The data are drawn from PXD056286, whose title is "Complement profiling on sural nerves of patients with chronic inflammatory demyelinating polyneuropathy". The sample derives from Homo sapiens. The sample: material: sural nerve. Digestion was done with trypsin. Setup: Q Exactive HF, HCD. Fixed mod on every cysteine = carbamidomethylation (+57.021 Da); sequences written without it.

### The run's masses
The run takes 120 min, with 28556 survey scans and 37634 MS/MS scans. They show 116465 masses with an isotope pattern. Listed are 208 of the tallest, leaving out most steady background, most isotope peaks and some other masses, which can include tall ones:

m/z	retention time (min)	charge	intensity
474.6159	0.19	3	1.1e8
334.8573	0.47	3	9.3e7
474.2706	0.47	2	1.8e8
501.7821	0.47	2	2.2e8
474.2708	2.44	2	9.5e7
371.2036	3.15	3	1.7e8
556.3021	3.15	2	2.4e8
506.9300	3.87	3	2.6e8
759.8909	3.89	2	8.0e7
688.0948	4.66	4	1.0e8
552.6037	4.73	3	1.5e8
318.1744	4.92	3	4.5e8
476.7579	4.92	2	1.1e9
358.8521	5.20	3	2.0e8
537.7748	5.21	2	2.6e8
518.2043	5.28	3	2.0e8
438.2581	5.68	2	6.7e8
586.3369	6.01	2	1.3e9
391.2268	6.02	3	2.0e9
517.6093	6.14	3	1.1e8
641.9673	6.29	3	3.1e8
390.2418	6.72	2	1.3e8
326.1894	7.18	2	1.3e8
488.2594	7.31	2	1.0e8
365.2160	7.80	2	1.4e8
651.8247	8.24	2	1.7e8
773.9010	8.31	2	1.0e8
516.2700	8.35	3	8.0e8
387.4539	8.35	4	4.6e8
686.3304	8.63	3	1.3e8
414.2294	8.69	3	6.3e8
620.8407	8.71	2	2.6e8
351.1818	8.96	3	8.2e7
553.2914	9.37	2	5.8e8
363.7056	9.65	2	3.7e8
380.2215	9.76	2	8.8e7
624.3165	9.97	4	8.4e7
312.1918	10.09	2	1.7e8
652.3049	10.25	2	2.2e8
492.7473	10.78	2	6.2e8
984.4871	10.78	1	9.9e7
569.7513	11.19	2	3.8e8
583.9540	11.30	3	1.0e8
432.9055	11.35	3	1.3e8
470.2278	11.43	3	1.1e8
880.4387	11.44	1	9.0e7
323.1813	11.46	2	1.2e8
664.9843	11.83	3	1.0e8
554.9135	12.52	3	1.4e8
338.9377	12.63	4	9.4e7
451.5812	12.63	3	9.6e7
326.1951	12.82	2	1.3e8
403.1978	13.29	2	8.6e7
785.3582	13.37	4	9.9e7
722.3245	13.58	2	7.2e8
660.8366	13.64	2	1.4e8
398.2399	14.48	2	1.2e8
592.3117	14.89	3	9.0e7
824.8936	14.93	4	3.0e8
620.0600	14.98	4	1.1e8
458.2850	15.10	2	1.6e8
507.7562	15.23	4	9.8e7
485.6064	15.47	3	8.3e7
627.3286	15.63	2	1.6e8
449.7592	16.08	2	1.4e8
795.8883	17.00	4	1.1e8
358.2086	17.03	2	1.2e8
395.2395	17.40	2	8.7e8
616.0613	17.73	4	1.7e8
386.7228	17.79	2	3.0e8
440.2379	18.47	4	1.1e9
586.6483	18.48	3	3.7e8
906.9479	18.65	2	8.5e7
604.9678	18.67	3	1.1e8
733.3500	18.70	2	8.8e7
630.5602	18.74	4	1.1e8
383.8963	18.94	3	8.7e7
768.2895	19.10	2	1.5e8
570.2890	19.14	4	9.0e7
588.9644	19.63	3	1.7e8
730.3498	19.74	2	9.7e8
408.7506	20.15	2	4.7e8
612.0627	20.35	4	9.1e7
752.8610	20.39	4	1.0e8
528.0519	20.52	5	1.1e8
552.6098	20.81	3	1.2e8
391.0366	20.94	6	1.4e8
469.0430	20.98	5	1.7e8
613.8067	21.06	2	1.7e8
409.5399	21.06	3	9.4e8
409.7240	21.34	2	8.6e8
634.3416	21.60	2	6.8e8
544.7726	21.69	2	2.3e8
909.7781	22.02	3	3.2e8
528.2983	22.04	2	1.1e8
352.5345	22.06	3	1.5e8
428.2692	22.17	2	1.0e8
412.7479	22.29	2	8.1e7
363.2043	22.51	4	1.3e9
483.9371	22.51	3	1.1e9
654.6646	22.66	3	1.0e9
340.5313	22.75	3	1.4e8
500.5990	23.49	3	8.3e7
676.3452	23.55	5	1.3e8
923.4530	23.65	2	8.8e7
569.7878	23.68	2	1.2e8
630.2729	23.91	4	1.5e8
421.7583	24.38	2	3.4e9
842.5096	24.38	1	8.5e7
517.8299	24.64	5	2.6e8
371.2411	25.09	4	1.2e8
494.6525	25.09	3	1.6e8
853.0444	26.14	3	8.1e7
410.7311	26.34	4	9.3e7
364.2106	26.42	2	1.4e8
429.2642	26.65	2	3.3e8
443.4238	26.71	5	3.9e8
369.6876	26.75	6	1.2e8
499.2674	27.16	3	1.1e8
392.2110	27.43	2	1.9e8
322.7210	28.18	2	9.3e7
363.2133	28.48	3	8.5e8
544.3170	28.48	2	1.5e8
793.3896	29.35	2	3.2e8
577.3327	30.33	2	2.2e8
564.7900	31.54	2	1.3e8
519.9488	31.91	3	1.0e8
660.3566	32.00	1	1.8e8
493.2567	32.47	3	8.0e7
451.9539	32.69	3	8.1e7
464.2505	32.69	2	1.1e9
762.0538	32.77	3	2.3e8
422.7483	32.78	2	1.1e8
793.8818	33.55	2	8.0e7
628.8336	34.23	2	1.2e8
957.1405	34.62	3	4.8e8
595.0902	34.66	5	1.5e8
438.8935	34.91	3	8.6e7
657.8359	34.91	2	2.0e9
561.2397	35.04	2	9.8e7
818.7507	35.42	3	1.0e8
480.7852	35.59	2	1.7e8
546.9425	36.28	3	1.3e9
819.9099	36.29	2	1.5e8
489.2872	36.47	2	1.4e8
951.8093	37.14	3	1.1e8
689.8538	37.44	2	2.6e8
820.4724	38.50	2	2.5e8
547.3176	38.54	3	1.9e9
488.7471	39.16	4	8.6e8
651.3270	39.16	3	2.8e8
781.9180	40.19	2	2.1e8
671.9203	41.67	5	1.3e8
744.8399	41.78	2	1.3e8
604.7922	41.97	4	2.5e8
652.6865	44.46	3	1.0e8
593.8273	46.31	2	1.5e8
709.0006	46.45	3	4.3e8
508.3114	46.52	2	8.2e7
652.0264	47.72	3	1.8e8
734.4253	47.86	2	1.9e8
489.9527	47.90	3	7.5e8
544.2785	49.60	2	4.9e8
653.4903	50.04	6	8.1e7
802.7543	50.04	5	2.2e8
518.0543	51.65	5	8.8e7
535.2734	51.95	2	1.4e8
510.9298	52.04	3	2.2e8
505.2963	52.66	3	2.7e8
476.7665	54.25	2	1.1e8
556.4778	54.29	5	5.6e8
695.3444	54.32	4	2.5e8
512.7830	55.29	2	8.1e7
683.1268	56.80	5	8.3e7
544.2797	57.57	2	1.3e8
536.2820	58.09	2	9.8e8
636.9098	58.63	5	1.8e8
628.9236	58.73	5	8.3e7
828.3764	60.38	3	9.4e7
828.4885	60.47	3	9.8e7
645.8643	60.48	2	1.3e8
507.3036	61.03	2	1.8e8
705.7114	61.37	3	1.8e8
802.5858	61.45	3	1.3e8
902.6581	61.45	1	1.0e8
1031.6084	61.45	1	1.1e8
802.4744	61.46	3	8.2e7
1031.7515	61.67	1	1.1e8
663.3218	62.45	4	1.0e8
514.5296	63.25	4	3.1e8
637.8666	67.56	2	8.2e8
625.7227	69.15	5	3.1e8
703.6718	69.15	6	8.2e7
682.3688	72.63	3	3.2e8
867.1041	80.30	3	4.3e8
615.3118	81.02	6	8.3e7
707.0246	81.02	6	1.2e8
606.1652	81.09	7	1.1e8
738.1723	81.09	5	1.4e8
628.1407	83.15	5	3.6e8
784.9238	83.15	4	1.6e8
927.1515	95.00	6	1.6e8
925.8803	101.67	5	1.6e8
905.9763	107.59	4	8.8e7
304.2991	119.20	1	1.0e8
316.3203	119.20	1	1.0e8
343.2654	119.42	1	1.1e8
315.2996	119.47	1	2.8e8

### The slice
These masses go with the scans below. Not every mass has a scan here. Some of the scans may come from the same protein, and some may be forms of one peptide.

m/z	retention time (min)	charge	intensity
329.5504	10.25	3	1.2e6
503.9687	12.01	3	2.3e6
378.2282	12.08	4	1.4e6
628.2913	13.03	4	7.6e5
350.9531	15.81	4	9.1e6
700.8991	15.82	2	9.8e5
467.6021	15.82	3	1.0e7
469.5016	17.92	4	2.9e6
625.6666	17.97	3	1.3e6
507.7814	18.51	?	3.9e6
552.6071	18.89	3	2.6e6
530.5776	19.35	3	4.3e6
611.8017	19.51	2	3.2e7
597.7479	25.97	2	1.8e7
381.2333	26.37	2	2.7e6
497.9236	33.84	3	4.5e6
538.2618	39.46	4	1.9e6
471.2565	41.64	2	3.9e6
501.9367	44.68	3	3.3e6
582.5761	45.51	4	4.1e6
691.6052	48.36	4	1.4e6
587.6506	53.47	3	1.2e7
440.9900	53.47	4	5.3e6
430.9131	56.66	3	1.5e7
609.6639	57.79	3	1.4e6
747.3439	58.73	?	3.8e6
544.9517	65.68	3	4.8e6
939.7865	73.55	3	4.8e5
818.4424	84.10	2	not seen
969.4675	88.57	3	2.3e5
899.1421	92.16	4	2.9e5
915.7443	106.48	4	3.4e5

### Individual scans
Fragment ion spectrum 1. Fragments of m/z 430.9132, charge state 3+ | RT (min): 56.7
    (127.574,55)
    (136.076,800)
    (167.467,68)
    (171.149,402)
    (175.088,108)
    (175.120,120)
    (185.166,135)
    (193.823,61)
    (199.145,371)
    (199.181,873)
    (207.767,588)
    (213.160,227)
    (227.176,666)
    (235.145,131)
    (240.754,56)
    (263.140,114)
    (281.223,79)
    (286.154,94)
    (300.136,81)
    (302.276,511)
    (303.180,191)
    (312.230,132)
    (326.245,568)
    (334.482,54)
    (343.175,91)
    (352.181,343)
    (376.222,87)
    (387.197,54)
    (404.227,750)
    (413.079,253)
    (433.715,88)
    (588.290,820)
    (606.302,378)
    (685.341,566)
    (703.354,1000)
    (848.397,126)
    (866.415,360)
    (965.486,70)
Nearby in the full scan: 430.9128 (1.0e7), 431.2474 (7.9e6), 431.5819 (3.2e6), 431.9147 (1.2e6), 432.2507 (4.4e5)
Ions assigned: nothing assigned
Rank 1: no reliable match

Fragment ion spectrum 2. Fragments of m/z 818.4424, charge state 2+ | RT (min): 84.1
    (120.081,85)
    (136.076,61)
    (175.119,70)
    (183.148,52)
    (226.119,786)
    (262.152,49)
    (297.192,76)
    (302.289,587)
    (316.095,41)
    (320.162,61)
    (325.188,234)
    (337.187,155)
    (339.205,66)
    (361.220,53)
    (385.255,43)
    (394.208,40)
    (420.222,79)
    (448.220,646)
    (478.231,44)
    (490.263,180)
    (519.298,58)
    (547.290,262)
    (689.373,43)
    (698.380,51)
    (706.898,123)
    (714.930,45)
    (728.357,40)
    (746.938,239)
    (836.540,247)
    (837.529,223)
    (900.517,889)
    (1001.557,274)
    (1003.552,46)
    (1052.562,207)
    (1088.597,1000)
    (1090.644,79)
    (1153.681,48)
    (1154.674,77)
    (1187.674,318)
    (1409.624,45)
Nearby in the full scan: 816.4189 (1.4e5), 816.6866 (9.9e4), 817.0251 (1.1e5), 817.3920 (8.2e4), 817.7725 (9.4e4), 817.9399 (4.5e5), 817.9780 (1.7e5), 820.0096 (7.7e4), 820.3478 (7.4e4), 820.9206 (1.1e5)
Ions assigned: nothing assigned
Rank 1: not identified

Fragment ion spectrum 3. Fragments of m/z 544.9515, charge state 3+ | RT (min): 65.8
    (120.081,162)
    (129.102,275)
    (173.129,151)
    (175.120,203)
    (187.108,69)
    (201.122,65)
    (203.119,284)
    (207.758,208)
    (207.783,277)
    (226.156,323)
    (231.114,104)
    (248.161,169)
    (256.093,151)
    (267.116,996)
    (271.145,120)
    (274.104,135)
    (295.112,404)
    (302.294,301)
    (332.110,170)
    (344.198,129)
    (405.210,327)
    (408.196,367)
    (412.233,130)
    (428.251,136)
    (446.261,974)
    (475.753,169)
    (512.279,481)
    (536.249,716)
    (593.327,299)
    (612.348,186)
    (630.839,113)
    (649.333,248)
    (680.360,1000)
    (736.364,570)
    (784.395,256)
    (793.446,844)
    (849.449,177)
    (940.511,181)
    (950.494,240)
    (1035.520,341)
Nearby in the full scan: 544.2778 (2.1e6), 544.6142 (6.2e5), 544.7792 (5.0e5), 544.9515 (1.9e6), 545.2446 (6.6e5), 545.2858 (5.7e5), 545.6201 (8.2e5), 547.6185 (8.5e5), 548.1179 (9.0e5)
Ions assigned: 175.120 -> y1, 256.093 -> b3-H2O, 274.104 -> b3, 405.210 -> y3, 412.233 -> int PKW, 536.249 -> y4, 612.348 -> int PKWIS, 630.839 -> y10++, 649.333 -> y5, 736.364 -> y6, 784.395 -> b7, 849.449 -> y7, 1035.520 -> y8
Rank 1: GTDVPKWISIMTER
Estimated confidence: very high
Also possible: none
Source protein: Annexin A2 (ANXA2, P07355) (or a close relative)
Looks chimeric with: M[+15.9949]FLSFPTTK (2+), giving 248.161 -> y2, 295.112 -> b2, 408.196 -> b3, 446.261 -> y4, 593.327 -> y5, 680.360 -> y6, 793.446 -> y7, 940.511 -> y8

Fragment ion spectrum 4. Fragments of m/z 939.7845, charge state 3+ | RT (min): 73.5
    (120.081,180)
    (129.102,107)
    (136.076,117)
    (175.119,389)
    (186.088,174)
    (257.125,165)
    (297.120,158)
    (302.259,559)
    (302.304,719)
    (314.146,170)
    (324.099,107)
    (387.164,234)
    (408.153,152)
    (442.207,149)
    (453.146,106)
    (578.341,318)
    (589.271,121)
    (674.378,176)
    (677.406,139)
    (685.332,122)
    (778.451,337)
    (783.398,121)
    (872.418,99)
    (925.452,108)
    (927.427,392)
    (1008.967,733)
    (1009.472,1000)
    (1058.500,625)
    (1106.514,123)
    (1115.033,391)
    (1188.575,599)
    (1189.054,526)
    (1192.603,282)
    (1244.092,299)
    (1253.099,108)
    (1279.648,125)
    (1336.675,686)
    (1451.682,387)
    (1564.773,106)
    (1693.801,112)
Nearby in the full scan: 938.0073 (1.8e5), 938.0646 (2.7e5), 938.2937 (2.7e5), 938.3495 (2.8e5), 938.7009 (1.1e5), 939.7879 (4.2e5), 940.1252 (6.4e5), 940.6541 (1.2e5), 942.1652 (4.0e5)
Ions assigned: 120.081 -> F immonium, 136.076 -> Y immonium, 175.119 -> y1, 186.088 -> b2, 257.125 -> int QQ, 297.120 -> b3-NH3, 314.146 -> b3, 324.099 -> int YC, 442.207 -> b4, 453.146 -> int YCE, 578.341 -> y4, 589.271 -> b5, 677.406 -> y5, 685.332 -> b6-NH3, 778.451 -> y6, 927.427 -> y16++, 1008.967 -> y17++, 1009.472 -> y17++ M+1, 1058.500 -> y18++, 1106.514 -> b9-H2O, 1115.033 -> y19++, 1188.575 -> y20++, 1192.603 -> y10, 1244.092 -> y21-NH3++, 1279.648 -> y11, 1336.675 -> y12, 1451.682 -> y13, 1564.773 -> y14, 1693.801 -> y15
Rank 1: ANQQFLVYCEIDGSGNGWTVFQKR
Estimated confidence: very high
Also possible: none
Source protein: Fibrinogen gamma chain (FGG, P02679)

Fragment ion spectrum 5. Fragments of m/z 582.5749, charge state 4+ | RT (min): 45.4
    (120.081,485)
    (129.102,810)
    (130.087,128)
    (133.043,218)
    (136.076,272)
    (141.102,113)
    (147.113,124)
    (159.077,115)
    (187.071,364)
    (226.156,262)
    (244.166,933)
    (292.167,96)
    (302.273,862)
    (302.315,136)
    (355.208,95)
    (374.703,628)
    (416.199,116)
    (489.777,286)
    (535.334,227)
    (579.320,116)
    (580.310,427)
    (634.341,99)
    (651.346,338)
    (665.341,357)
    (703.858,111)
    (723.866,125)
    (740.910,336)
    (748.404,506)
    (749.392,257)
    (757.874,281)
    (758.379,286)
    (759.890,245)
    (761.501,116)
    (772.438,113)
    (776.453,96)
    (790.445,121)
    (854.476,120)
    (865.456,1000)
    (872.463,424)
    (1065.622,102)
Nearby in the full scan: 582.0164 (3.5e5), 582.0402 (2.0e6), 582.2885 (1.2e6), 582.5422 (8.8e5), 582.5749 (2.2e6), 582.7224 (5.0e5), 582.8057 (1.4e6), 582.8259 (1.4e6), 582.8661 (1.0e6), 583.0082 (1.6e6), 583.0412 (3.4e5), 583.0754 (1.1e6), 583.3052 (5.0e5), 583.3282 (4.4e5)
Ions assigned: 120.081 -> F immonium, 129.102 -> y1-H2O, 130.087 -> y1-NH3, 141.102 -> b3-H2O++, 147.113 -> y1, 374.703 -> y7++, 535.334 -> b5, 580.310 -> y5, 651.346 -> y6, 740.910 -> b13++, 748.404 -> y7, 761.501 -> b7, 790.445 -> b14++
Rank 1: GKLHVLLFKEEGEVPASAFQK
Estimated confidence: high
Also possible: none
Source protein: Caveolae-associated protein 3 (CAVIN3, Q969G5)

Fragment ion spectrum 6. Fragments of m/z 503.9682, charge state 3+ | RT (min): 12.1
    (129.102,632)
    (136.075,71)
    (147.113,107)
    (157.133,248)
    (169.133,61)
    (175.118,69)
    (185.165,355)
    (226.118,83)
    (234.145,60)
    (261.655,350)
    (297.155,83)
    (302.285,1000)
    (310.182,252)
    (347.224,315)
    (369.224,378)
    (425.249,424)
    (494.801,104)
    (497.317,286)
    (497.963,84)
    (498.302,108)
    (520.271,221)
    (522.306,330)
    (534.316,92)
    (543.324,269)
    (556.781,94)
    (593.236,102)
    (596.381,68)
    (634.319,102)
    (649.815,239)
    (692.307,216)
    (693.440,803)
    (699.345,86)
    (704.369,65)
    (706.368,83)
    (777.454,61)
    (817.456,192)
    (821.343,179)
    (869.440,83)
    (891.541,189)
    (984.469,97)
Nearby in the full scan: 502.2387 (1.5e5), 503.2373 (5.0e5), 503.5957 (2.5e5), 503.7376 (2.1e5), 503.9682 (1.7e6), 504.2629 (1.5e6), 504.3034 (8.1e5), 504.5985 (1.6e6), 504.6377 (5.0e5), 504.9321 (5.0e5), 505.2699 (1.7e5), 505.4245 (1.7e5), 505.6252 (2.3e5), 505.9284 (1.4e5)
Ions assigned: 175.118 -> y1, 226.118 -> int GPA, 261.655 -> b6++, 297.155 -> int GPAA, 310.182 -> b7++, 347.224 -> y6++, 369.224 -> y3, 425.249 -> b5, 494.801 -> y9++, 497.317 -> y4, 497.963 -> precursor-H2O+++, 498.302 -> precursor-H2O+++ M+1, 522.306 -> b6, 534.316 -> y10-H2O++, 543.324 -> y10++, 596.381 -> y5, 693.440 -> y6, 777.454 -> y7-NH3, 817.456 -> b9, 891.541 -> y8
Rank 1: KGPAAPPPTPVKPPR
Estimated confidence: very high
Also possible: none
Source protein: Caveolae-associated protein 3 (CAVIN3, Q969G5)
Looks chimeric with: IVADKDYSVTANSK (3+), giving 147.113 -> y1, 234.145 -> y2, 520.271 -> y5, 706.368 -> y7, 869.440 -> y8, 984.469 -> y9

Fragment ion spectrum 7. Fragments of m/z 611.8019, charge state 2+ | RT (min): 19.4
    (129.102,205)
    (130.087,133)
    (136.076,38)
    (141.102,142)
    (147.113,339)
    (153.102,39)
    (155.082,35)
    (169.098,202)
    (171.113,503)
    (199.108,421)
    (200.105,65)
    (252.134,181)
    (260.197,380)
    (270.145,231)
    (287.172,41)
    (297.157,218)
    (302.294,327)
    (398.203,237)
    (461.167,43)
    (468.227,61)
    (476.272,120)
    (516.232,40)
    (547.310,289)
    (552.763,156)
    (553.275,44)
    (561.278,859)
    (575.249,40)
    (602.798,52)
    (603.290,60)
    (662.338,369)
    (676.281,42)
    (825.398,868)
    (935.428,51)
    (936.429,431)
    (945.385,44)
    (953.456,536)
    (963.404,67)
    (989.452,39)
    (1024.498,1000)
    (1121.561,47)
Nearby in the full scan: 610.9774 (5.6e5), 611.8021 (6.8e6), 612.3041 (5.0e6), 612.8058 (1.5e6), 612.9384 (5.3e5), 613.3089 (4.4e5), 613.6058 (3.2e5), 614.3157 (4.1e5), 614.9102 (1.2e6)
Ions assigned: 129.102 -> y1-H2O, 130.087 -> y1-NH3, 136.076 -> Y immonium, 141.102 -> int PA-CO, 147.113 -> y1, 169.098 -> int PA, 171.113 -> a2, 199.108 -> b2, 200.105 -> int AQ, 252.134 -> b3-H2O, 260.197 -> y2, 270.145 -> b3, 297.157 -> int PAQ, 398.203 -> b4, 468.227 -> y8-H2O++, 476.272 -> y4, 547.310 -> y5, 552.763 -> y10-NH3++, 575.249 -> int PAQYD, 602.798 -> precursor-H2O++, 603.290 -> precursor-NH3++, 662.338 -> y6, 825.398 -> y7, 936.429 -> y8-NH3, 945.385 -> b9-H2O, 953.456 -> y8, 963.404 -> b9, 1024.498 -> y9, 1121.561 -> y10
Rank 1: TPAQYDASELK
Estimated confidence: very high
Also possible: none
Source protein: Annexin A2 (ANXA2, P07355) (or a close relative)

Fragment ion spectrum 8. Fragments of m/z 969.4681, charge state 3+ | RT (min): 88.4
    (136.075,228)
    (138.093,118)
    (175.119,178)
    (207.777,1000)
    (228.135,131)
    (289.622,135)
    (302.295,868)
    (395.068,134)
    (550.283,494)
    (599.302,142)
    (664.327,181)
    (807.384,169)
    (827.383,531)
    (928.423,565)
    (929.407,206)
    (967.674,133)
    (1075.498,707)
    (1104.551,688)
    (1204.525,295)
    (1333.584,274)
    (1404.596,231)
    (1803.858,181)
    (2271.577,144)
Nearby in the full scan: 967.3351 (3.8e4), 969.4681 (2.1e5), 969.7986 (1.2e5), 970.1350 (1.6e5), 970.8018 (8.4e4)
Ions assigned: 136.075 -> Y immonium, 175.119 -> y1, 550.283 -> y4, 599.302 -> int PSTLAE, 664.327 -> y5, 807.384 -> b7, 827.383 -> y6, 928.423 -> y7, 1075.498 -> y8, 1104.551 -> b10, 1204.525 -> y9, 1333.584 -> y10
Rank 1: EKYSIGEPTVPSTLAEEFTYNPFMR
Estimated confidence: high
Also possible: none
Source protein: Hydroxyacylglutathione hydrolase, mitochondrial (HAGH, Q16775)

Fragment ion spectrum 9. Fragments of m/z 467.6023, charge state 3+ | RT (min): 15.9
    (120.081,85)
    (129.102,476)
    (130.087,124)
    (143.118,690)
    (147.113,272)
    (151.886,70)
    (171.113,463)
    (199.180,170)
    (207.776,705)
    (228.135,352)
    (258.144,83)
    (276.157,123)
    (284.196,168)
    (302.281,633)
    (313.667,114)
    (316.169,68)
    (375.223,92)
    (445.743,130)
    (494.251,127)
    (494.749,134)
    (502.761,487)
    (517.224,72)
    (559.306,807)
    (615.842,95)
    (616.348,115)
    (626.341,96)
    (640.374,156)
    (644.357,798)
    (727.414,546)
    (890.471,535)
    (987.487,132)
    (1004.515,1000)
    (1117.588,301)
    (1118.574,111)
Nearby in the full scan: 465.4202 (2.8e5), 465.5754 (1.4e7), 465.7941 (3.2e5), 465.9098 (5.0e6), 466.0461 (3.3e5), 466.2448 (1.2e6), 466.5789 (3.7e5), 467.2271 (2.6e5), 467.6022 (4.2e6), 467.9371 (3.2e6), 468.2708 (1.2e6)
Ions assigned: 129.102 -> y1-H2O, 130.087 -> y1-NH3, 143.118 -> a2, 147.113 -> y1, 171.113 -> b2, 228.135 -> int IN, 258.144 -> y2-H2O, 276.157 -> y2, 284.196 -> b3, 375.223 -> y3, 445.743 -> y7++, 494.251 -> y8-NH3++, 494.749 -> y8-NH3++ M+1, 502.761 -> y8++, 559.306 -> y9++, 615.842 -> y10++, 616.348 -> y10++ M+1, 640.374 -> y5, 644.357 -> y11++, 727.414 -> y6, 890.471 -> y7, 987.487 -> y8-NH3, 1004.515 -> y8, 1117.588 -> y9
Rank 1: IGIINYSHKVEK
Estimated confidence: very high
Also possible: none
Source protein: Collagen alpha-1(XXVIII) chain (COL28A1, Q2UY09)

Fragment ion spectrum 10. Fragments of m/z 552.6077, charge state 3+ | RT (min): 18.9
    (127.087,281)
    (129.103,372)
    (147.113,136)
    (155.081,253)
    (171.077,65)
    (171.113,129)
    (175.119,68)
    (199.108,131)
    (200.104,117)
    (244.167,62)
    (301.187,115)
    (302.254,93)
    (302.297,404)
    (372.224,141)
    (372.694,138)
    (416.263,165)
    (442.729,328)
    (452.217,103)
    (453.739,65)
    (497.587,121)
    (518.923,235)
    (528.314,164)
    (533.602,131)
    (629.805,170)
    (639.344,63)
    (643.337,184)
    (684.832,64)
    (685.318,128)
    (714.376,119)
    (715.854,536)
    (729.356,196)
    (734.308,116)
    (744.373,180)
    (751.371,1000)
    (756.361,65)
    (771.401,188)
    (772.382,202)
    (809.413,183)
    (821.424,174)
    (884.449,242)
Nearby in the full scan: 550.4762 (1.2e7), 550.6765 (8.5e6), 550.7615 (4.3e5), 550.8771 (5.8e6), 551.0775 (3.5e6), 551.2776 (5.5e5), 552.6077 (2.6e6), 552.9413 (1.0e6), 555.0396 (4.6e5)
Ions assigned: 129.103 -> y1-H2O, 147.113 -> y1, 171.113 -> a2, 199.108 -> b2, 452.217 -> y4, 518.923 -> y14+++, 629.805 -> y11++, 684.832 -> y12-H2O++, 685.318 -> y12-NH3++, 729.356 -> y13++
Rank 1: TPAQYDASELKASM[+15.9949]K
Estimated confidence: high
Also possible: none
Source protein: Annexin A2 (ANXA2, P07355) (or a close relative)

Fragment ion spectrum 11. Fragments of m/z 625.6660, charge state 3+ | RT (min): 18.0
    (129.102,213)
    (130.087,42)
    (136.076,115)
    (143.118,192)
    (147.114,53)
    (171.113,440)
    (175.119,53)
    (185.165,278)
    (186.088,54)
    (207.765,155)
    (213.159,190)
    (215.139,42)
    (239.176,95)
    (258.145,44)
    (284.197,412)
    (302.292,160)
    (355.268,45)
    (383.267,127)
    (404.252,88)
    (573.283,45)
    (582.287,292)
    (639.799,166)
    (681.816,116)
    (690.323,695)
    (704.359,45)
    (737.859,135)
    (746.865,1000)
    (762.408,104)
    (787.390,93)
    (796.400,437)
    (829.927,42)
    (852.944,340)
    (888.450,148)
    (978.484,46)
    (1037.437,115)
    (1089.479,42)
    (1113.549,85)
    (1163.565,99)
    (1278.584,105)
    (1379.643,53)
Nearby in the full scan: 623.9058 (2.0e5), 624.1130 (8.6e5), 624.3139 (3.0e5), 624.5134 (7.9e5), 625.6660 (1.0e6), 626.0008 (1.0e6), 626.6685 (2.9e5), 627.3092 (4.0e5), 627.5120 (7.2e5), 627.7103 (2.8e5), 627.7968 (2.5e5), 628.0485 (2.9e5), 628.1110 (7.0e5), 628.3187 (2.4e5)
Ions assigned: 129.102 -> y1-H2O, 130.087 -> y1-NH3, 143.118 -> a2, 147.114 -> y1, 171.113 -> b2, 185.165 -> int LV-CO, 186.088 -> int GQ, 213.159 -> int LV, 215.139 -> int IT, 258.145 -> y2-H2O, 284.197 -> b3, 355.268 -> a4, 383.267 -> b4, 404.252 -> y3, 573.283 -> y10-H2O++, 582.287 -> y10++, 639.799 -> y11++, 681.816 -> y12-NH3++, 690.323 -> y12++, 737.859 -> y13-H2O++, 746.865 -> y13++, 762.408 -> y6, 787.390 -> y14-H2O++, 796.400 -> y14++, 852.944 -> y15++, 888.450 -> y16++, 978.484 -> y8, 1163.565 -> y10, 1278.584 -> y11, 1379.643 -> y12
Rank 1: VALVITDGQTDSRDKEK
Estimated confidence: very high
Also possible: none
Source protein: Collagen alpha-1(XXVIII) chain (COL28A1, Q2UY09)

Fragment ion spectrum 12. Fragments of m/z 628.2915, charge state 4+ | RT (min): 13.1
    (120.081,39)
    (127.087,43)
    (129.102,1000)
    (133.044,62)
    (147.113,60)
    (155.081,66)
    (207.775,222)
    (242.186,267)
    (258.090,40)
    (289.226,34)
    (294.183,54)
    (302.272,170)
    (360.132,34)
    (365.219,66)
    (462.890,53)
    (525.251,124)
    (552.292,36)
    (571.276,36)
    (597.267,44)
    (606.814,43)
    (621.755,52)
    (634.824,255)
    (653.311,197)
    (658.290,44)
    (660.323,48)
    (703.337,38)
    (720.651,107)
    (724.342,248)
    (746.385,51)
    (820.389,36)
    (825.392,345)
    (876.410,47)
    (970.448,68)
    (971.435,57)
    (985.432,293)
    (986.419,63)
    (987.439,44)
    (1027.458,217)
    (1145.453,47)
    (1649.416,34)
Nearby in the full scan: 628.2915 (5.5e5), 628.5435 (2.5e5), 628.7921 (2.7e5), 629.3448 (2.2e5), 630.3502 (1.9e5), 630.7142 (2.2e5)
Ions assigned: 120.081 -> F immonium, 127.087 -> int PG-CO, 129.102 -> y1-H2O, 133.044 -> C(cam) immonium, 147.113 -> y1, 155.081 -> int PG, 242.186 -> b2, 258.090 -> int PC, 294.183 -> y2, 360.132 -> int AQC, 365.219 -> y3, 525.251 -> y4, 621.755 -> y10++, 634.824 -> b12++, 653.311 -> y5, 724.342 -> y6, 825.392 -> y7, 985.432 -> y8, 1145.453 -> y9
Rank 1: LKPGKQCSPSQGPCCTAQCAFK
Estimated confidence: very high
Also possible: none
Source protein: Disintegrin and metalloproteinase domain-containing protein 10 (ADAM10, O14672)

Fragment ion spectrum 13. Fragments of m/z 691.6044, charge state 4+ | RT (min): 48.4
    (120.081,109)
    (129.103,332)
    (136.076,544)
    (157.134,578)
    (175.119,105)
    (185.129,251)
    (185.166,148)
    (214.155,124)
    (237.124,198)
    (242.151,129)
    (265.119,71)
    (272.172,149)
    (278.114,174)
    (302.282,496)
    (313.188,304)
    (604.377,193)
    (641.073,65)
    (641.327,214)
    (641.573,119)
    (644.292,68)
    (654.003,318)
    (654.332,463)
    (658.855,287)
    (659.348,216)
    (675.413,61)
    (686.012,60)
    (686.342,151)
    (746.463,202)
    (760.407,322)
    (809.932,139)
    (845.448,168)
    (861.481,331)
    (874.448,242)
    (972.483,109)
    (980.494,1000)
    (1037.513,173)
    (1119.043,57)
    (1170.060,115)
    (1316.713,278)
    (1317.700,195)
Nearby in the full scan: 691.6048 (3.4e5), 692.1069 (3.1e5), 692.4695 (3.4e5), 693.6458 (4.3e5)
Ions assigned: 136.076 -> Y immonium, 157.134 -> a2, 175.119 -> y1, 185.129 -> b2, 214.155 -> int IQ-CO, 237.124 -> int TY-CO, 242.151 -> int IQ, 265.119 -> int TY, 278.114 -> int YN, 313.188 -> b3, 604.377 -> y5, 644.292 -> int PDESSK, 654.003 -> y18+++, 654.332 -> y18+++ M+1, 658.855 -> y12++, 675.413 -> y6, 746.463 -> y7, 809.932 -> y15++, 861.481 -> y8, 874.448 -> y16++, 980.494 -> y18++, 1037.513 -> y19++, 1119.043 -> y20++, 1316.713 -> y12
Rank 1: AIQLTYNPDESSKPNMIDAATLKSR
Estimated confidence: very high
Also possible: none
Source protein: Fibrinogen gamma chain (FGG, P02679)

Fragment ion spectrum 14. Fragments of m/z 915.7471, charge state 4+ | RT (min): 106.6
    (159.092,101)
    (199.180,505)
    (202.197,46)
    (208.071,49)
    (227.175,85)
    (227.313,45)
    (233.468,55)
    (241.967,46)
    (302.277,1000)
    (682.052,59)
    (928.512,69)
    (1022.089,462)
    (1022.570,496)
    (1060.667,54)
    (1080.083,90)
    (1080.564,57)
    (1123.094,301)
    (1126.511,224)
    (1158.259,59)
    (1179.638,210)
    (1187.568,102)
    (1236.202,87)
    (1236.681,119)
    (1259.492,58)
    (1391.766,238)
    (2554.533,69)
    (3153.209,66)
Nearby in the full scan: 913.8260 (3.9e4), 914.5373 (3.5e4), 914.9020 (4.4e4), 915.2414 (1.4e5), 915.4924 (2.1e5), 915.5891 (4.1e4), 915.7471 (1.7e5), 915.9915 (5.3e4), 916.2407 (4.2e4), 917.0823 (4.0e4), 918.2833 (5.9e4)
Ions assigned: 199.180 -> a2, 227.175 -> b2, 1022.089 -> y17++, 1123.094 -> y19++, 1179.638 -> y20++, 1187.568 -> b12, 1236.202 -> y21++, 1391.766 -> y24++
Rank 1: LISGDSSSEPTLLLSDPTLVDKIQDRLDILFEK at M+2
Estimated confidence: low
Also possible: none
Source protein: Collagen alpha-1(XXVIII) chain (COL28A1, Q2UY09), if the peptide is right

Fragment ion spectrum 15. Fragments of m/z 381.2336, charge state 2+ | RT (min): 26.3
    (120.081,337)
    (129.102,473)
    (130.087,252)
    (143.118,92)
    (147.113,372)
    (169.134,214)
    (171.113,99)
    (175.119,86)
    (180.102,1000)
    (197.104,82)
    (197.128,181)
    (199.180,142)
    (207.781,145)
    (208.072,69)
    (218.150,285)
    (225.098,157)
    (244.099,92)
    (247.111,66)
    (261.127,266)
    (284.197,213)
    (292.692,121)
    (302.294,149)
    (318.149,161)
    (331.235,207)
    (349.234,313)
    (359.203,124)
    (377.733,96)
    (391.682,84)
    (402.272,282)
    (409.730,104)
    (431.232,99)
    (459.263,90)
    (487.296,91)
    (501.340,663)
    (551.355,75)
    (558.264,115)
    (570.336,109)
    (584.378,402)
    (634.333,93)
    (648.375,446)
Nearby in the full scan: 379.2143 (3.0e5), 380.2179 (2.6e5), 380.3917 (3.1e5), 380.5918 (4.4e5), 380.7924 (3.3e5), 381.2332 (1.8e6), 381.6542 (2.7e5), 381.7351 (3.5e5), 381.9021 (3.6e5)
Ions assigned: 129.102 -> y1-H2O, 130.087 -> y1-NH3, 147.113 -> y1, 197.128 -> b2-CH4SO, 218.150 -> y2, 261.127 -> b2, 284.197 -> int VAL, 318.149 -> int M[+15.9949]VA, 331.235 -> y3, 349.234 -> precursor-CH4SO++, 402.272 -> y4, 431.232 -> b4, 501.340 -> y5, 551.355 -> b6-CH4SO, 584.378 -> y6-CH4SO, 648.375 -> y6
Rank 1: LM[+15.9949]VALAK
Estimated confidence: very high
Also possible: none
Source protein: Annexin A2 (ANXA2, P07355) (or a close relative)

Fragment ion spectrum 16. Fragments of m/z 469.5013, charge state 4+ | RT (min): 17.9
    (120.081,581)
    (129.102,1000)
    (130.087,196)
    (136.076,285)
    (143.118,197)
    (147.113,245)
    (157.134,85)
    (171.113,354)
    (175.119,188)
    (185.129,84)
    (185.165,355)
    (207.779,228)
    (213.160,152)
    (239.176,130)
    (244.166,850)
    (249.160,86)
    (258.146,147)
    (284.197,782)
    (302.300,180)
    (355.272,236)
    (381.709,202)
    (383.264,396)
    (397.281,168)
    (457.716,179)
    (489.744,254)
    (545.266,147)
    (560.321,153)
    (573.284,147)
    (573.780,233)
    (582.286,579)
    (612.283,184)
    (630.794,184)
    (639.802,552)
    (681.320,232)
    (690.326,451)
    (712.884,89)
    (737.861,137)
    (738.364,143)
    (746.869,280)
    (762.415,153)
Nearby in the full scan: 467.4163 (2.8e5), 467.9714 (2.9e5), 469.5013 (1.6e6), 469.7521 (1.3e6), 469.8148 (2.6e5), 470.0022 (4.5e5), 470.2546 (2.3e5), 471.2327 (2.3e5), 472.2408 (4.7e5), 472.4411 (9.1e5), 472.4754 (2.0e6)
Same neutral mass as scan 11, in a different charge state and at about the same time. Shared peaks include scan 11's b3, b4, y1, y6, y10++, y11++, y12++ and y13++.
Ions assigned: 129.102 -> y1-H2O, 130.087 -> y1-NH3, 143.118 -> a2, 147.113 -> y1, 157.134 -> int AL-CO, 171.113 -> b2, 185.129 -> int AL, 185.165 -> int LV-CO, 213.160 -> int LV, 258.146 -> y2-H2O, 284.197 -> b3, 355.272 -> a4, 381.709 -> y6++, 383.264 -> b4, 397.281 -> int ALVI, 489.744 -> y8++, 545.266 -> y9-NH3++, 573.284 -> y10-H2O++, 573.780 -> y10-NH3++, 582.286 -> y10++, 630.794 -> y11-H2O++, 639.802 -> y11++, 681.320 -> y12-H2O++, 690.326 -> y12++, 737.861 -> y13-H2O++, 738.364 -> y13-H2O++ M+1, 746.869 -> y13++, 762.415 -> y6
Rank 1: VALVITDGQTDSRDKEK
Estimated confidence: very high
Also possible: none
Source protein: Collagen alpha-1(XXVIII) chain (COL28A1, Q2UY09)

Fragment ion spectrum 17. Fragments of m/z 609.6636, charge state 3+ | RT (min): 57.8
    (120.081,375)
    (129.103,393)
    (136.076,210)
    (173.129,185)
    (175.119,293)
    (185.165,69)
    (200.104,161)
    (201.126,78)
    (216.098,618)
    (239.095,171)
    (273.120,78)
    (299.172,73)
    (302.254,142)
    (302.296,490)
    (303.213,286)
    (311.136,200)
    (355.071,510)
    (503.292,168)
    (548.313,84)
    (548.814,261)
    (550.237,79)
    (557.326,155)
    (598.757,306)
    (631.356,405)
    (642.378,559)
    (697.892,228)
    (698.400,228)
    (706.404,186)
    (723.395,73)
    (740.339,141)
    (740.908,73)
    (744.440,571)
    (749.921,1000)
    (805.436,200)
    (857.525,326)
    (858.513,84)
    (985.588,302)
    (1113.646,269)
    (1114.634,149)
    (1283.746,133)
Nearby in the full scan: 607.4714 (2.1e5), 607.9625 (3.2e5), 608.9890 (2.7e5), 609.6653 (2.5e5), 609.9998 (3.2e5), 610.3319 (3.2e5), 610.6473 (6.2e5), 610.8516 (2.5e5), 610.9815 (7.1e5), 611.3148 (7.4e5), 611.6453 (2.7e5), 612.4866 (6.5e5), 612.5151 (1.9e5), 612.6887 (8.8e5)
Ions assigned: 175.119 -> y1, 200.104 -> int QA, 216.098 -> int SQ, 273.120 -> int SQG, 299.172 -> int QGI, 303.213 -> y2, 311.136 -> b3-H2O, 503.292 -> y4, 548.313 -> y9-H2O++, 548.814 -> y9-NH3++, 557.326 -> y9++, 631.356 -> y5, 642.378 -> y11++, 697.892 -> y12-NH3++, 698.400 -> y12-NH3++ M+1, 706.404 -> y12++, 740.908 -> y13-H2O++, 744.440 -> y6, 749.921 -> y13++, 805.436 -> y14-NH3++, 857.525 -> y7, 985.588 -> y8, 1113.646 -> y9, 1283.746 -> y11
Rank 1: [+42.0106]-ASQSQGIQQLLQAEKR
Estimated confidence: very high
Also possible: none
Source protein: V-type proton ATPase subunit G 1 (ATP6V1G1, O75348) (or a close relative)

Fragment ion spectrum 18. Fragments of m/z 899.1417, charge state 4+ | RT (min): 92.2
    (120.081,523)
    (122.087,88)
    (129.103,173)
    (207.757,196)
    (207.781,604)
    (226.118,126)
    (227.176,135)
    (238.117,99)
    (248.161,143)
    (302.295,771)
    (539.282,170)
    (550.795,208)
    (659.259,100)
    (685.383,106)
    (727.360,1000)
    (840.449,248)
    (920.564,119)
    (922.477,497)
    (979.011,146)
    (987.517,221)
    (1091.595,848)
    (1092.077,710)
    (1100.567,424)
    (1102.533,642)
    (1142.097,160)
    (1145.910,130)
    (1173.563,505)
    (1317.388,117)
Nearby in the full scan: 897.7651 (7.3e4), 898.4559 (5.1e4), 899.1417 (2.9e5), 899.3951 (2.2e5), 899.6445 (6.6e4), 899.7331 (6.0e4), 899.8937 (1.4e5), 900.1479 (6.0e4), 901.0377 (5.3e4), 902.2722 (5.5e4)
Ions assigned: 120.081 -> F immonium, 129.103 -> y1-H2O, 248.161 -> y2, 539.282 -> y4, 727.360 -> y6, 840.449 -> y7, 987.517 -> y8, 1102.533 -> y9, 1173.563 -> y10
Rank 1: DNCCILDERFGSYCPTTCGIADFLSTYQTK at M+1
Estimated confidence: low
Also possible: DN[+0.9840]CCILDERFGSYCPTTCGIADFLSTYQTK [very low]
The 1 Da shift has two readings: isotope or deamidation.
Source protein: Fibrinogen gamma chain (FGG, P02679), if the peptide is right

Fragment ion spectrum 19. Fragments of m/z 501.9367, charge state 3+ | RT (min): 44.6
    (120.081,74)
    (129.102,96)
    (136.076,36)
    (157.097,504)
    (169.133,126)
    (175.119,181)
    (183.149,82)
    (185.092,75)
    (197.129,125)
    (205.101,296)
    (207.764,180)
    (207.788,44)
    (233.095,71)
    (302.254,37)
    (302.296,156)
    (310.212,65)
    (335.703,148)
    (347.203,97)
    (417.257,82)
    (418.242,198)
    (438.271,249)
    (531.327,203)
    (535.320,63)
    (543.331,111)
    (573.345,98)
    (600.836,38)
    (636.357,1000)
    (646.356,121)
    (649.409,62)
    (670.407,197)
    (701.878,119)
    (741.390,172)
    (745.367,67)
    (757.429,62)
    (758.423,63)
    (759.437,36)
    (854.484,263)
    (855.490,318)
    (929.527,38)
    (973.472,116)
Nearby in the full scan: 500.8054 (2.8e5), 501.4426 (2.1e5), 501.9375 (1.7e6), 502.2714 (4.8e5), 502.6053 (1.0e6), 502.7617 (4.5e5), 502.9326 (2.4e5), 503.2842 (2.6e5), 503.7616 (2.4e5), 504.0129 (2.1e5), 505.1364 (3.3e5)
Ions assigned: 175.119 -> y1, 205.101 -> a2, 233.095 -> b2, 347.203 -> y3, 418.242 -> y4, 531.327 -> y5, 543.331 -> y10++, 600.836 -> y11++, 636.357 -> y12++, 646.356 -> y6, 701.878 -> y13++, 745.367 -> b7, 759.437 -> y7, 929.527 -> y9, 973.472 -> b9
Rank 1: TMADRVALDLATAR
Estimated confidence: very high
Also possible: none
Source protein: Collagen alpha-1(XXVIII) chain (COL28A1, Q2UY09)

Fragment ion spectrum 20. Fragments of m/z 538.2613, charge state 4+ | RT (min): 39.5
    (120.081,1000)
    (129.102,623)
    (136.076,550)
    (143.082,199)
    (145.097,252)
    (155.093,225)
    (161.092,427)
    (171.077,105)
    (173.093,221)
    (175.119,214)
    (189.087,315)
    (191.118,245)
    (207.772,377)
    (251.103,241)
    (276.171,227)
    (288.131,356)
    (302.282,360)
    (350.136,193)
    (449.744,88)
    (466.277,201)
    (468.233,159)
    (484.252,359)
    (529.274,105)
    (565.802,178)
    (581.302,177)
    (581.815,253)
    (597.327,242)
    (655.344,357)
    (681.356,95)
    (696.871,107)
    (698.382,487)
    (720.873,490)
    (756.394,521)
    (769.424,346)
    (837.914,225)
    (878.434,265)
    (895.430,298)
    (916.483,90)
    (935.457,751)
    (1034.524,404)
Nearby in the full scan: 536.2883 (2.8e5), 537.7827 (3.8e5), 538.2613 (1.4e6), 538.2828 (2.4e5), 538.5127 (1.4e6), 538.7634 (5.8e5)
Ions assigned: 120.081 -> F immonium, 136.076 -> Y immonium, 145.097 -> int TA-CO, 161.092 -> a2, 171.077 -> b2-H2O, 173.093 -> int TA, 175.119 -> y1, 189.087 -> b2, 276.171 -> int FK, 350.136 -> int ADY, 466.277 -> y3, 468.233 -> y8++, 581.302 -> y4, 581.815 -> y10++, 655.344 -> y11++, 720.873 -> y12++, 756.394 -> y13++, 837.914 -> y14++, 878.434 -> y7, 895.430 -> y15++, 935.457 -> y8, 1034.524 -> y9
Rank 1: TSTADYAMFKVGPEADKYR
Estimated confidence: very high
Also possible: none
Source protein: Fibrinogen gamma chain (FGG, P02679)

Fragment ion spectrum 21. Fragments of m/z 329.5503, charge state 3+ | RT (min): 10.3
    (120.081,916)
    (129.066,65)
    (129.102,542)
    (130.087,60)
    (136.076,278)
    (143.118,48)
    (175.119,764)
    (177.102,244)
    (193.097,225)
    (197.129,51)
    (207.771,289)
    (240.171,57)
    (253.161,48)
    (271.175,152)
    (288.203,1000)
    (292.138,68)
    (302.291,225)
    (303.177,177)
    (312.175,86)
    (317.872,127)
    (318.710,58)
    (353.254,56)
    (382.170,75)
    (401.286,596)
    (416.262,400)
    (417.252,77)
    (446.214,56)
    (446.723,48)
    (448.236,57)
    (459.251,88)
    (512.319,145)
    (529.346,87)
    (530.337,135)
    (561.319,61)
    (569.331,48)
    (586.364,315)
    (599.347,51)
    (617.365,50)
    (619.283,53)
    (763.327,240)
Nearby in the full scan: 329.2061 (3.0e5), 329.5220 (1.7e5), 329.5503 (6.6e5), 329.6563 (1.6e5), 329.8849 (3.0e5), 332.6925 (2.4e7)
Ions assigned: 129.102 -> b2++, 175.119 -> y1, 240.171 -> b2-NH3, 271.175 -> y2-NH3, 288.203 -> y2, 353.254 -> b3-NH3, 401.286 -> y3, 512.319 -> y4-H2O, 530.337 -> y4, 569.331 -> b5-NH3, 586.364 -> b5, 599.347 -> y5-H2O, 617.365 -> y5
Rank 1: KKLSELLR
Estimated confidence: very high
Also possible: none
Source protein: Heat shock protein HSP 90-alpha (HSP90AA1, P07900)

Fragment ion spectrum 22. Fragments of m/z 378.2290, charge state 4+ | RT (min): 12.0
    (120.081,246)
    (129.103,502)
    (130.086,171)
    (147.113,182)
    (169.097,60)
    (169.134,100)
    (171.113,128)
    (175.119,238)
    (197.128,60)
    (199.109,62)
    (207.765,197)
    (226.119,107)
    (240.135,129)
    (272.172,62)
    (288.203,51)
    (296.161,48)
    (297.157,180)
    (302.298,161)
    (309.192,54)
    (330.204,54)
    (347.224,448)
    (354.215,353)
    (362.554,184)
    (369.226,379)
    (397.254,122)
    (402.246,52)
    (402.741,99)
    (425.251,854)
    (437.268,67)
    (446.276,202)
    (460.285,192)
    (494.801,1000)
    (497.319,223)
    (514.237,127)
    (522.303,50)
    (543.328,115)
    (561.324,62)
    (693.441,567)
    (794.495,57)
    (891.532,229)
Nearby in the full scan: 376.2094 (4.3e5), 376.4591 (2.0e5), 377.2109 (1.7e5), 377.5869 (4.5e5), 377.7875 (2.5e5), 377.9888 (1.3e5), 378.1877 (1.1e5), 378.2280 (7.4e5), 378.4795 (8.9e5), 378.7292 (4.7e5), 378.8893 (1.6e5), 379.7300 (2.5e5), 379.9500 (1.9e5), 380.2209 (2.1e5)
The same neutral mass as scan 6, at another charge and at about the same time. The peaks in common include that scan's y1, y3, y4, y6, y6++, y8, y9++ and y10++.
Ions assigned: 169.097 -> b2-NH3, 169.134 -> int PV-CO, 171.113 -> int PT-CO, 175.119 -> y1, 197.128 -> int PV, 199.109 -> int PT, 226.119 -> int GPA, 240.135 -> int PAA, 272.172 -> y2, 296.161 -> int PPT, 297.157 -> int GPAA, 330.204 -> y9+++, 347.224 -> y6++, 354.215 -> b4, 362.554 -> y10+++, 369.226 -> y3, 397.254 -> a5, 425.251 -> b5, 437.268 -> y8-H2O++, 446.276 -> y8++, 494.801 -> y9++, 497.319 -> y4, 522.303 -> b6, 543.328 -> y10++, 693.441 -> y6, 794.495 -> y7, 891.532 -> y8
Rank 1: KGPAAPPPTPVKPPR
Estimated confidence: very high
Also possible: none
Source protein: Caveolae-associated protein 3 (CAVIN3, Q969G5)

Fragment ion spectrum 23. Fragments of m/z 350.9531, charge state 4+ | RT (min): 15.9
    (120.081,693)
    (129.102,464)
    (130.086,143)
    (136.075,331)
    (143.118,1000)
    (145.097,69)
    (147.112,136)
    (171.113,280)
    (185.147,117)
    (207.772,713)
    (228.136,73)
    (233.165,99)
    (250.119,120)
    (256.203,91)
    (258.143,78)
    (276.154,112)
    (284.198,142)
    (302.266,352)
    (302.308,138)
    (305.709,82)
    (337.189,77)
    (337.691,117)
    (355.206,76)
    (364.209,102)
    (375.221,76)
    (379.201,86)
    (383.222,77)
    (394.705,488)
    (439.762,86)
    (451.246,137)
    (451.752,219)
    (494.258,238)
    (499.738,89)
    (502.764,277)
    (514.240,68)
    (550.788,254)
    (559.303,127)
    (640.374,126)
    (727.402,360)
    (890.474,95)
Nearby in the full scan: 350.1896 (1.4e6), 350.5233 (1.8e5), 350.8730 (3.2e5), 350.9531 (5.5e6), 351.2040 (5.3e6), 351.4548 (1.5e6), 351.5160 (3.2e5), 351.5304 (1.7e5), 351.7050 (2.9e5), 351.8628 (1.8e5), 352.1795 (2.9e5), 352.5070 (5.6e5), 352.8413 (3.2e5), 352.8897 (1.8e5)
Same neutral mass as scan 9, in a different charge state and at about the same time. Shared peaks include that scan's y1, y2, y3, y5, y6, y7, y8++ and y9++.
Ions assigned: 129.102 -> y1-H2O, 130.086 -> y1-NH3, 136.075 -> Y immonium, 143.118 -> a2, 147.112 -> y1, 171.113 -> b2, 228.136 -> int IN, 256.203 -> a3, 258.143 -> y2-H2O, 276.154 -> y2, 284.198 -> b3, 355.206 -> y6-H2O++, 364.209 -> y6++, 375.221 -> y3, 502.764 -> y8++, 550.788 -> y9-NH3++, 559.303 -> y9++, 640.374 -> y5, 727.402 -> y6, 890.474 -> y7
Rank 1: IGIINYSHKVEK
Estimated confidence: very high
Also possible: none
Source protein: Collagen alpha-1(XXVIII) chain (COL28A1, Q2UY09)

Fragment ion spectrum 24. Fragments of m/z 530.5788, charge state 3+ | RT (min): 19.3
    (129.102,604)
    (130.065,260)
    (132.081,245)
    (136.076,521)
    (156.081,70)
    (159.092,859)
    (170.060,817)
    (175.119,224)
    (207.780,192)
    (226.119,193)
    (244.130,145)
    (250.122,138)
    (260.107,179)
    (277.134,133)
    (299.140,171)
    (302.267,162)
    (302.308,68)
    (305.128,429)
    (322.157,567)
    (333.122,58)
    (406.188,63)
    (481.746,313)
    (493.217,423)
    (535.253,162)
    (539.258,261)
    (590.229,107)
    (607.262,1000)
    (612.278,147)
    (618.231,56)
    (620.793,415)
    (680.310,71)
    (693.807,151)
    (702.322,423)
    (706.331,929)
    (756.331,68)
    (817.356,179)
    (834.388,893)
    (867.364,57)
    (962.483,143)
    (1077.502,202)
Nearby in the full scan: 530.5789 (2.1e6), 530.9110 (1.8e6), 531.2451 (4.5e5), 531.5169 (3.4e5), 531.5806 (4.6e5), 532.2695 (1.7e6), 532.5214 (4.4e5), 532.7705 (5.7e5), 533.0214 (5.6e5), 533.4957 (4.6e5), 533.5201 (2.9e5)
Ions assigned: 136.076 -> Y immonium, 159.092 -> W immonium, 175.119 -> y1, 244.130 -> int DK, 322.157 -> a2, 406.188 -> y3, 481.746 -> y8++, 493.217 -> y4, 535.253 -> int YDKQ, 539.258 -> y9++, 590.229 -> y5-NH3, 607.262 -> y5, 612.278 -> y10-NH3++, 620.793 -> y10++, 693.807 -> y11-NH3++, 702.322 -> y11++, 706.331 -> y6, 756.331 -> b5, 817.356 -> y7-NH3, 834.388 -> y7, 867.364 -> b6-NH3, 962.483 -> y8, 1077.502 -> y9
Rank 1: WYYDKQVNSCAR
Estimated confidence: very high
Also possible: none
Source protein: Collagen alpha-1(XXVIII) chain (COL28A1, Q2UY09)

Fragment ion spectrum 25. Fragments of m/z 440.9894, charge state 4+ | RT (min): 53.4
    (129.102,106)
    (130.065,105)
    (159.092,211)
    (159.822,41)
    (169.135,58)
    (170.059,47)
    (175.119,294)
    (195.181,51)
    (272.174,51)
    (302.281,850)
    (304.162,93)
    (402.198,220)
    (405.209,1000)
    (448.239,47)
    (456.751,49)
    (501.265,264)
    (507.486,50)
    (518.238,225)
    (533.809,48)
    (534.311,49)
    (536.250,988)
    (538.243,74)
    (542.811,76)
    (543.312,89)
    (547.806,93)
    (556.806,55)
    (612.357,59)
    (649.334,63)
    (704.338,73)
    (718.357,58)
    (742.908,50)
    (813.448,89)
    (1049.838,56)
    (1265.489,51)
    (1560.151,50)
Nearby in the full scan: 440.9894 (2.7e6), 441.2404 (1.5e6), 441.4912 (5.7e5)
Compared with scan 3, this peptide measures about 128.10 Da heavier. Shared peaks include scan 3's y1, y3, y4 and y5. Shifted by that mass: that scan's b3 to 402.198 (b4 here).
Ions assigned: 159.092 -> W immonium, 175.119 -> y1, 304.162 -> y2, 402.198 -> b4, 405.209 -> y3, 448.239 -> b8-NH3++, 456.751 -> b8++, 501.265 -> b5, 518.238 -> y4-H2O, 536.250 -> y4, 547.806 -> b10-H2O++, 556.806 -> b10++, 649.334 -> y5, 718.357 -> y6-H2O
Rank 1: KGTDVPKWISIMTER
Estimated confidence: very high
Also possible: none
Source protein: Annexin A2 (ANXA2, P07355) (or a close relative)

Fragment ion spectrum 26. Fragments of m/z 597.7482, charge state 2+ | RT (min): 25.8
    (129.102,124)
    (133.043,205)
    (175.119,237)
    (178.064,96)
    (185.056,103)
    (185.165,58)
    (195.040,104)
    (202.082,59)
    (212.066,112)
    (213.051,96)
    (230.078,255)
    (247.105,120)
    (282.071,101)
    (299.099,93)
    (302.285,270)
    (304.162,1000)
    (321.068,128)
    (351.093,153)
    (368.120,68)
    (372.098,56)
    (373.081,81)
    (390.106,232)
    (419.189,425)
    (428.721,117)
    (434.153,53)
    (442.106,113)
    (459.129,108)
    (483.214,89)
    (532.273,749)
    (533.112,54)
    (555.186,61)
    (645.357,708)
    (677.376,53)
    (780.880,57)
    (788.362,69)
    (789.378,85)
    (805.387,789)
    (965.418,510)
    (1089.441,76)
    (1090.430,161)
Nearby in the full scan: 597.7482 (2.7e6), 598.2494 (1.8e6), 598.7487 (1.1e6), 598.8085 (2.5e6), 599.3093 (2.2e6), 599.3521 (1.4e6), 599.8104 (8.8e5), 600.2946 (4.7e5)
Ions assigned: 133.043 -> C(cam) immonium, 175.119 -> y1, 202.082 -> a2, 212.066 -> b2-H2O, 213.051 -> b2-NH3, 230.078 -> b2, 304.162 -> y2, 321.068 -> int CC, 372.098 -> b3-H2O, 373.081 -> b3-NH3, 390.106 -> b3, 419.189 -> y3, 434.153 -> int CCI, 483.214 -> y7++, 532.273 -> y4, 533.112 -> b4-NH3, 645.357 -> y5, 788.362 -> y6-NH3, 805.387 -> y6, 965.418 -> y7
Rank 1: DNCCILDER
Estimated confidence: very high
Also possible: none
Source protein: Fibrinogen gamma chain (FGG, P02679)

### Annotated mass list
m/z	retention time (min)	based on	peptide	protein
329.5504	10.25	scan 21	KKLSELLR	HSP90AA1
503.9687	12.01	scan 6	KGPAAPPPTPVKPPR	CAVIN3
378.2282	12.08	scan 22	KGPAAPPPTPVKPPR	CAVIN3
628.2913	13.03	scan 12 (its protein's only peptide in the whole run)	LKPGKQCSPSQGPCCTAQCAFK	ADAM10 (rests on one peptide)
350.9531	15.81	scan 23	IGIINYSHKVEK	COL28A1
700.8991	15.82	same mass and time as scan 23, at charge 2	IGIINYSHKVEK	COL28A1
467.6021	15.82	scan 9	IGIINYSHKVEK	COL28A1
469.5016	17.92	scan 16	VALVITDGQTDSRDKEK	COL28A1
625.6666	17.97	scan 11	VALVITDGQTDSRDKEK	COL28A1
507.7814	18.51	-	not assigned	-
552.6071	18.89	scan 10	TPAQYDASELKASM[+15.9949]K	ANXA2 (or a close relative)
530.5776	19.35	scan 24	WYYDKQVNSCAR	COL28A1
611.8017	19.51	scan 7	TPAQYDASELK	ANXA2 (or a close relative)
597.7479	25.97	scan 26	DNCCILDER	FGG
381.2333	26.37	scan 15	LM[+15.9949]VALAK	ANXA2 (or a close relative)
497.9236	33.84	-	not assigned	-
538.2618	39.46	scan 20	TSTADYAMFKVGPEADKYR	FGG
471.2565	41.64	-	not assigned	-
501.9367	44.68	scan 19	TMADRVALDLATAR	COL28A1
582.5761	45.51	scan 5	GKLHVLLFKEEGEVPASAFQK	CAVIN3
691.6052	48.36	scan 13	AIQLTYNPDESSKPNMIDAATLKSR	FGG
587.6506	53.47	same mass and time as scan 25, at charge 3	KGTDVPKWISIMTER	ANXA2 (or a close relative)
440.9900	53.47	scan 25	KGTDVPKWISIMTER	ANXA2 (or a close relative)
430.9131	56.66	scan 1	not assigned	-
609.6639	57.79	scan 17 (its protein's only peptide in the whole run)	[+42.0106]-ASQSQGIQQLLQAEKR	ATP6V1G1 (or a close relative) (rests on one peptide)
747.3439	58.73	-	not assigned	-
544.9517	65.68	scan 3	GTDVPKWISIMTER	ANXA2 (or a close relative)
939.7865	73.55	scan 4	ANQQFLVYCEIDGSGNGWTVFQKR	FGG
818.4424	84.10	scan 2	not assigned	-
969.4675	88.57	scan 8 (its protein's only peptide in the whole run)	EKYSIGEPTVPSTLAEEFTYNPFMR	HAGH (rests on one peptide)
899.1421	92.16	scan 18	DNCCILDERFGSYCPTTCGIADFLSTYQTK at M+1 (only a guess)	FGG, if the peptide is right
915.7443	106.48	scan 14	LISGDSSSEPTLLLSDPTLVDKIQDRLDILFEK at M+2 (uncertain)	COL28A1, if the peptide is right

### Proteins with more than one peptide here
- Scans 3, 7, 10, 15 and 25: 5 peptides of Annexin A2 (ANXA2, P07355). These scans cover residues 105-119, 170-176 and 206-220 of its 339 residues. Each could also come from a close relative.
- Scans 4, 13, 20 and 26: 4 peptides of Fibrinogen gamma chain (FGG, P02679). These scans cover residues 32-40, 89-113, 200-223 and 283-301 of its 453 residues. Scan 18 may belong here too.
- Scans 5, 6 and 22: 2 peptides of Caveolae-associated protein 3 (CAVIN3, Q969G5). These scans cover residues 120-140 and 197-211 of its 261 residues.
- Scans 9, 11, 16, 19, 23 and 24: 4 peptides of Collagen alpha-1(XXVIII) chain (COL28A1, Q2UY09). These scans cover residues 823-848, 898-914 and 1088-1099 of its 1125 residues. Scan 14 may belong here too.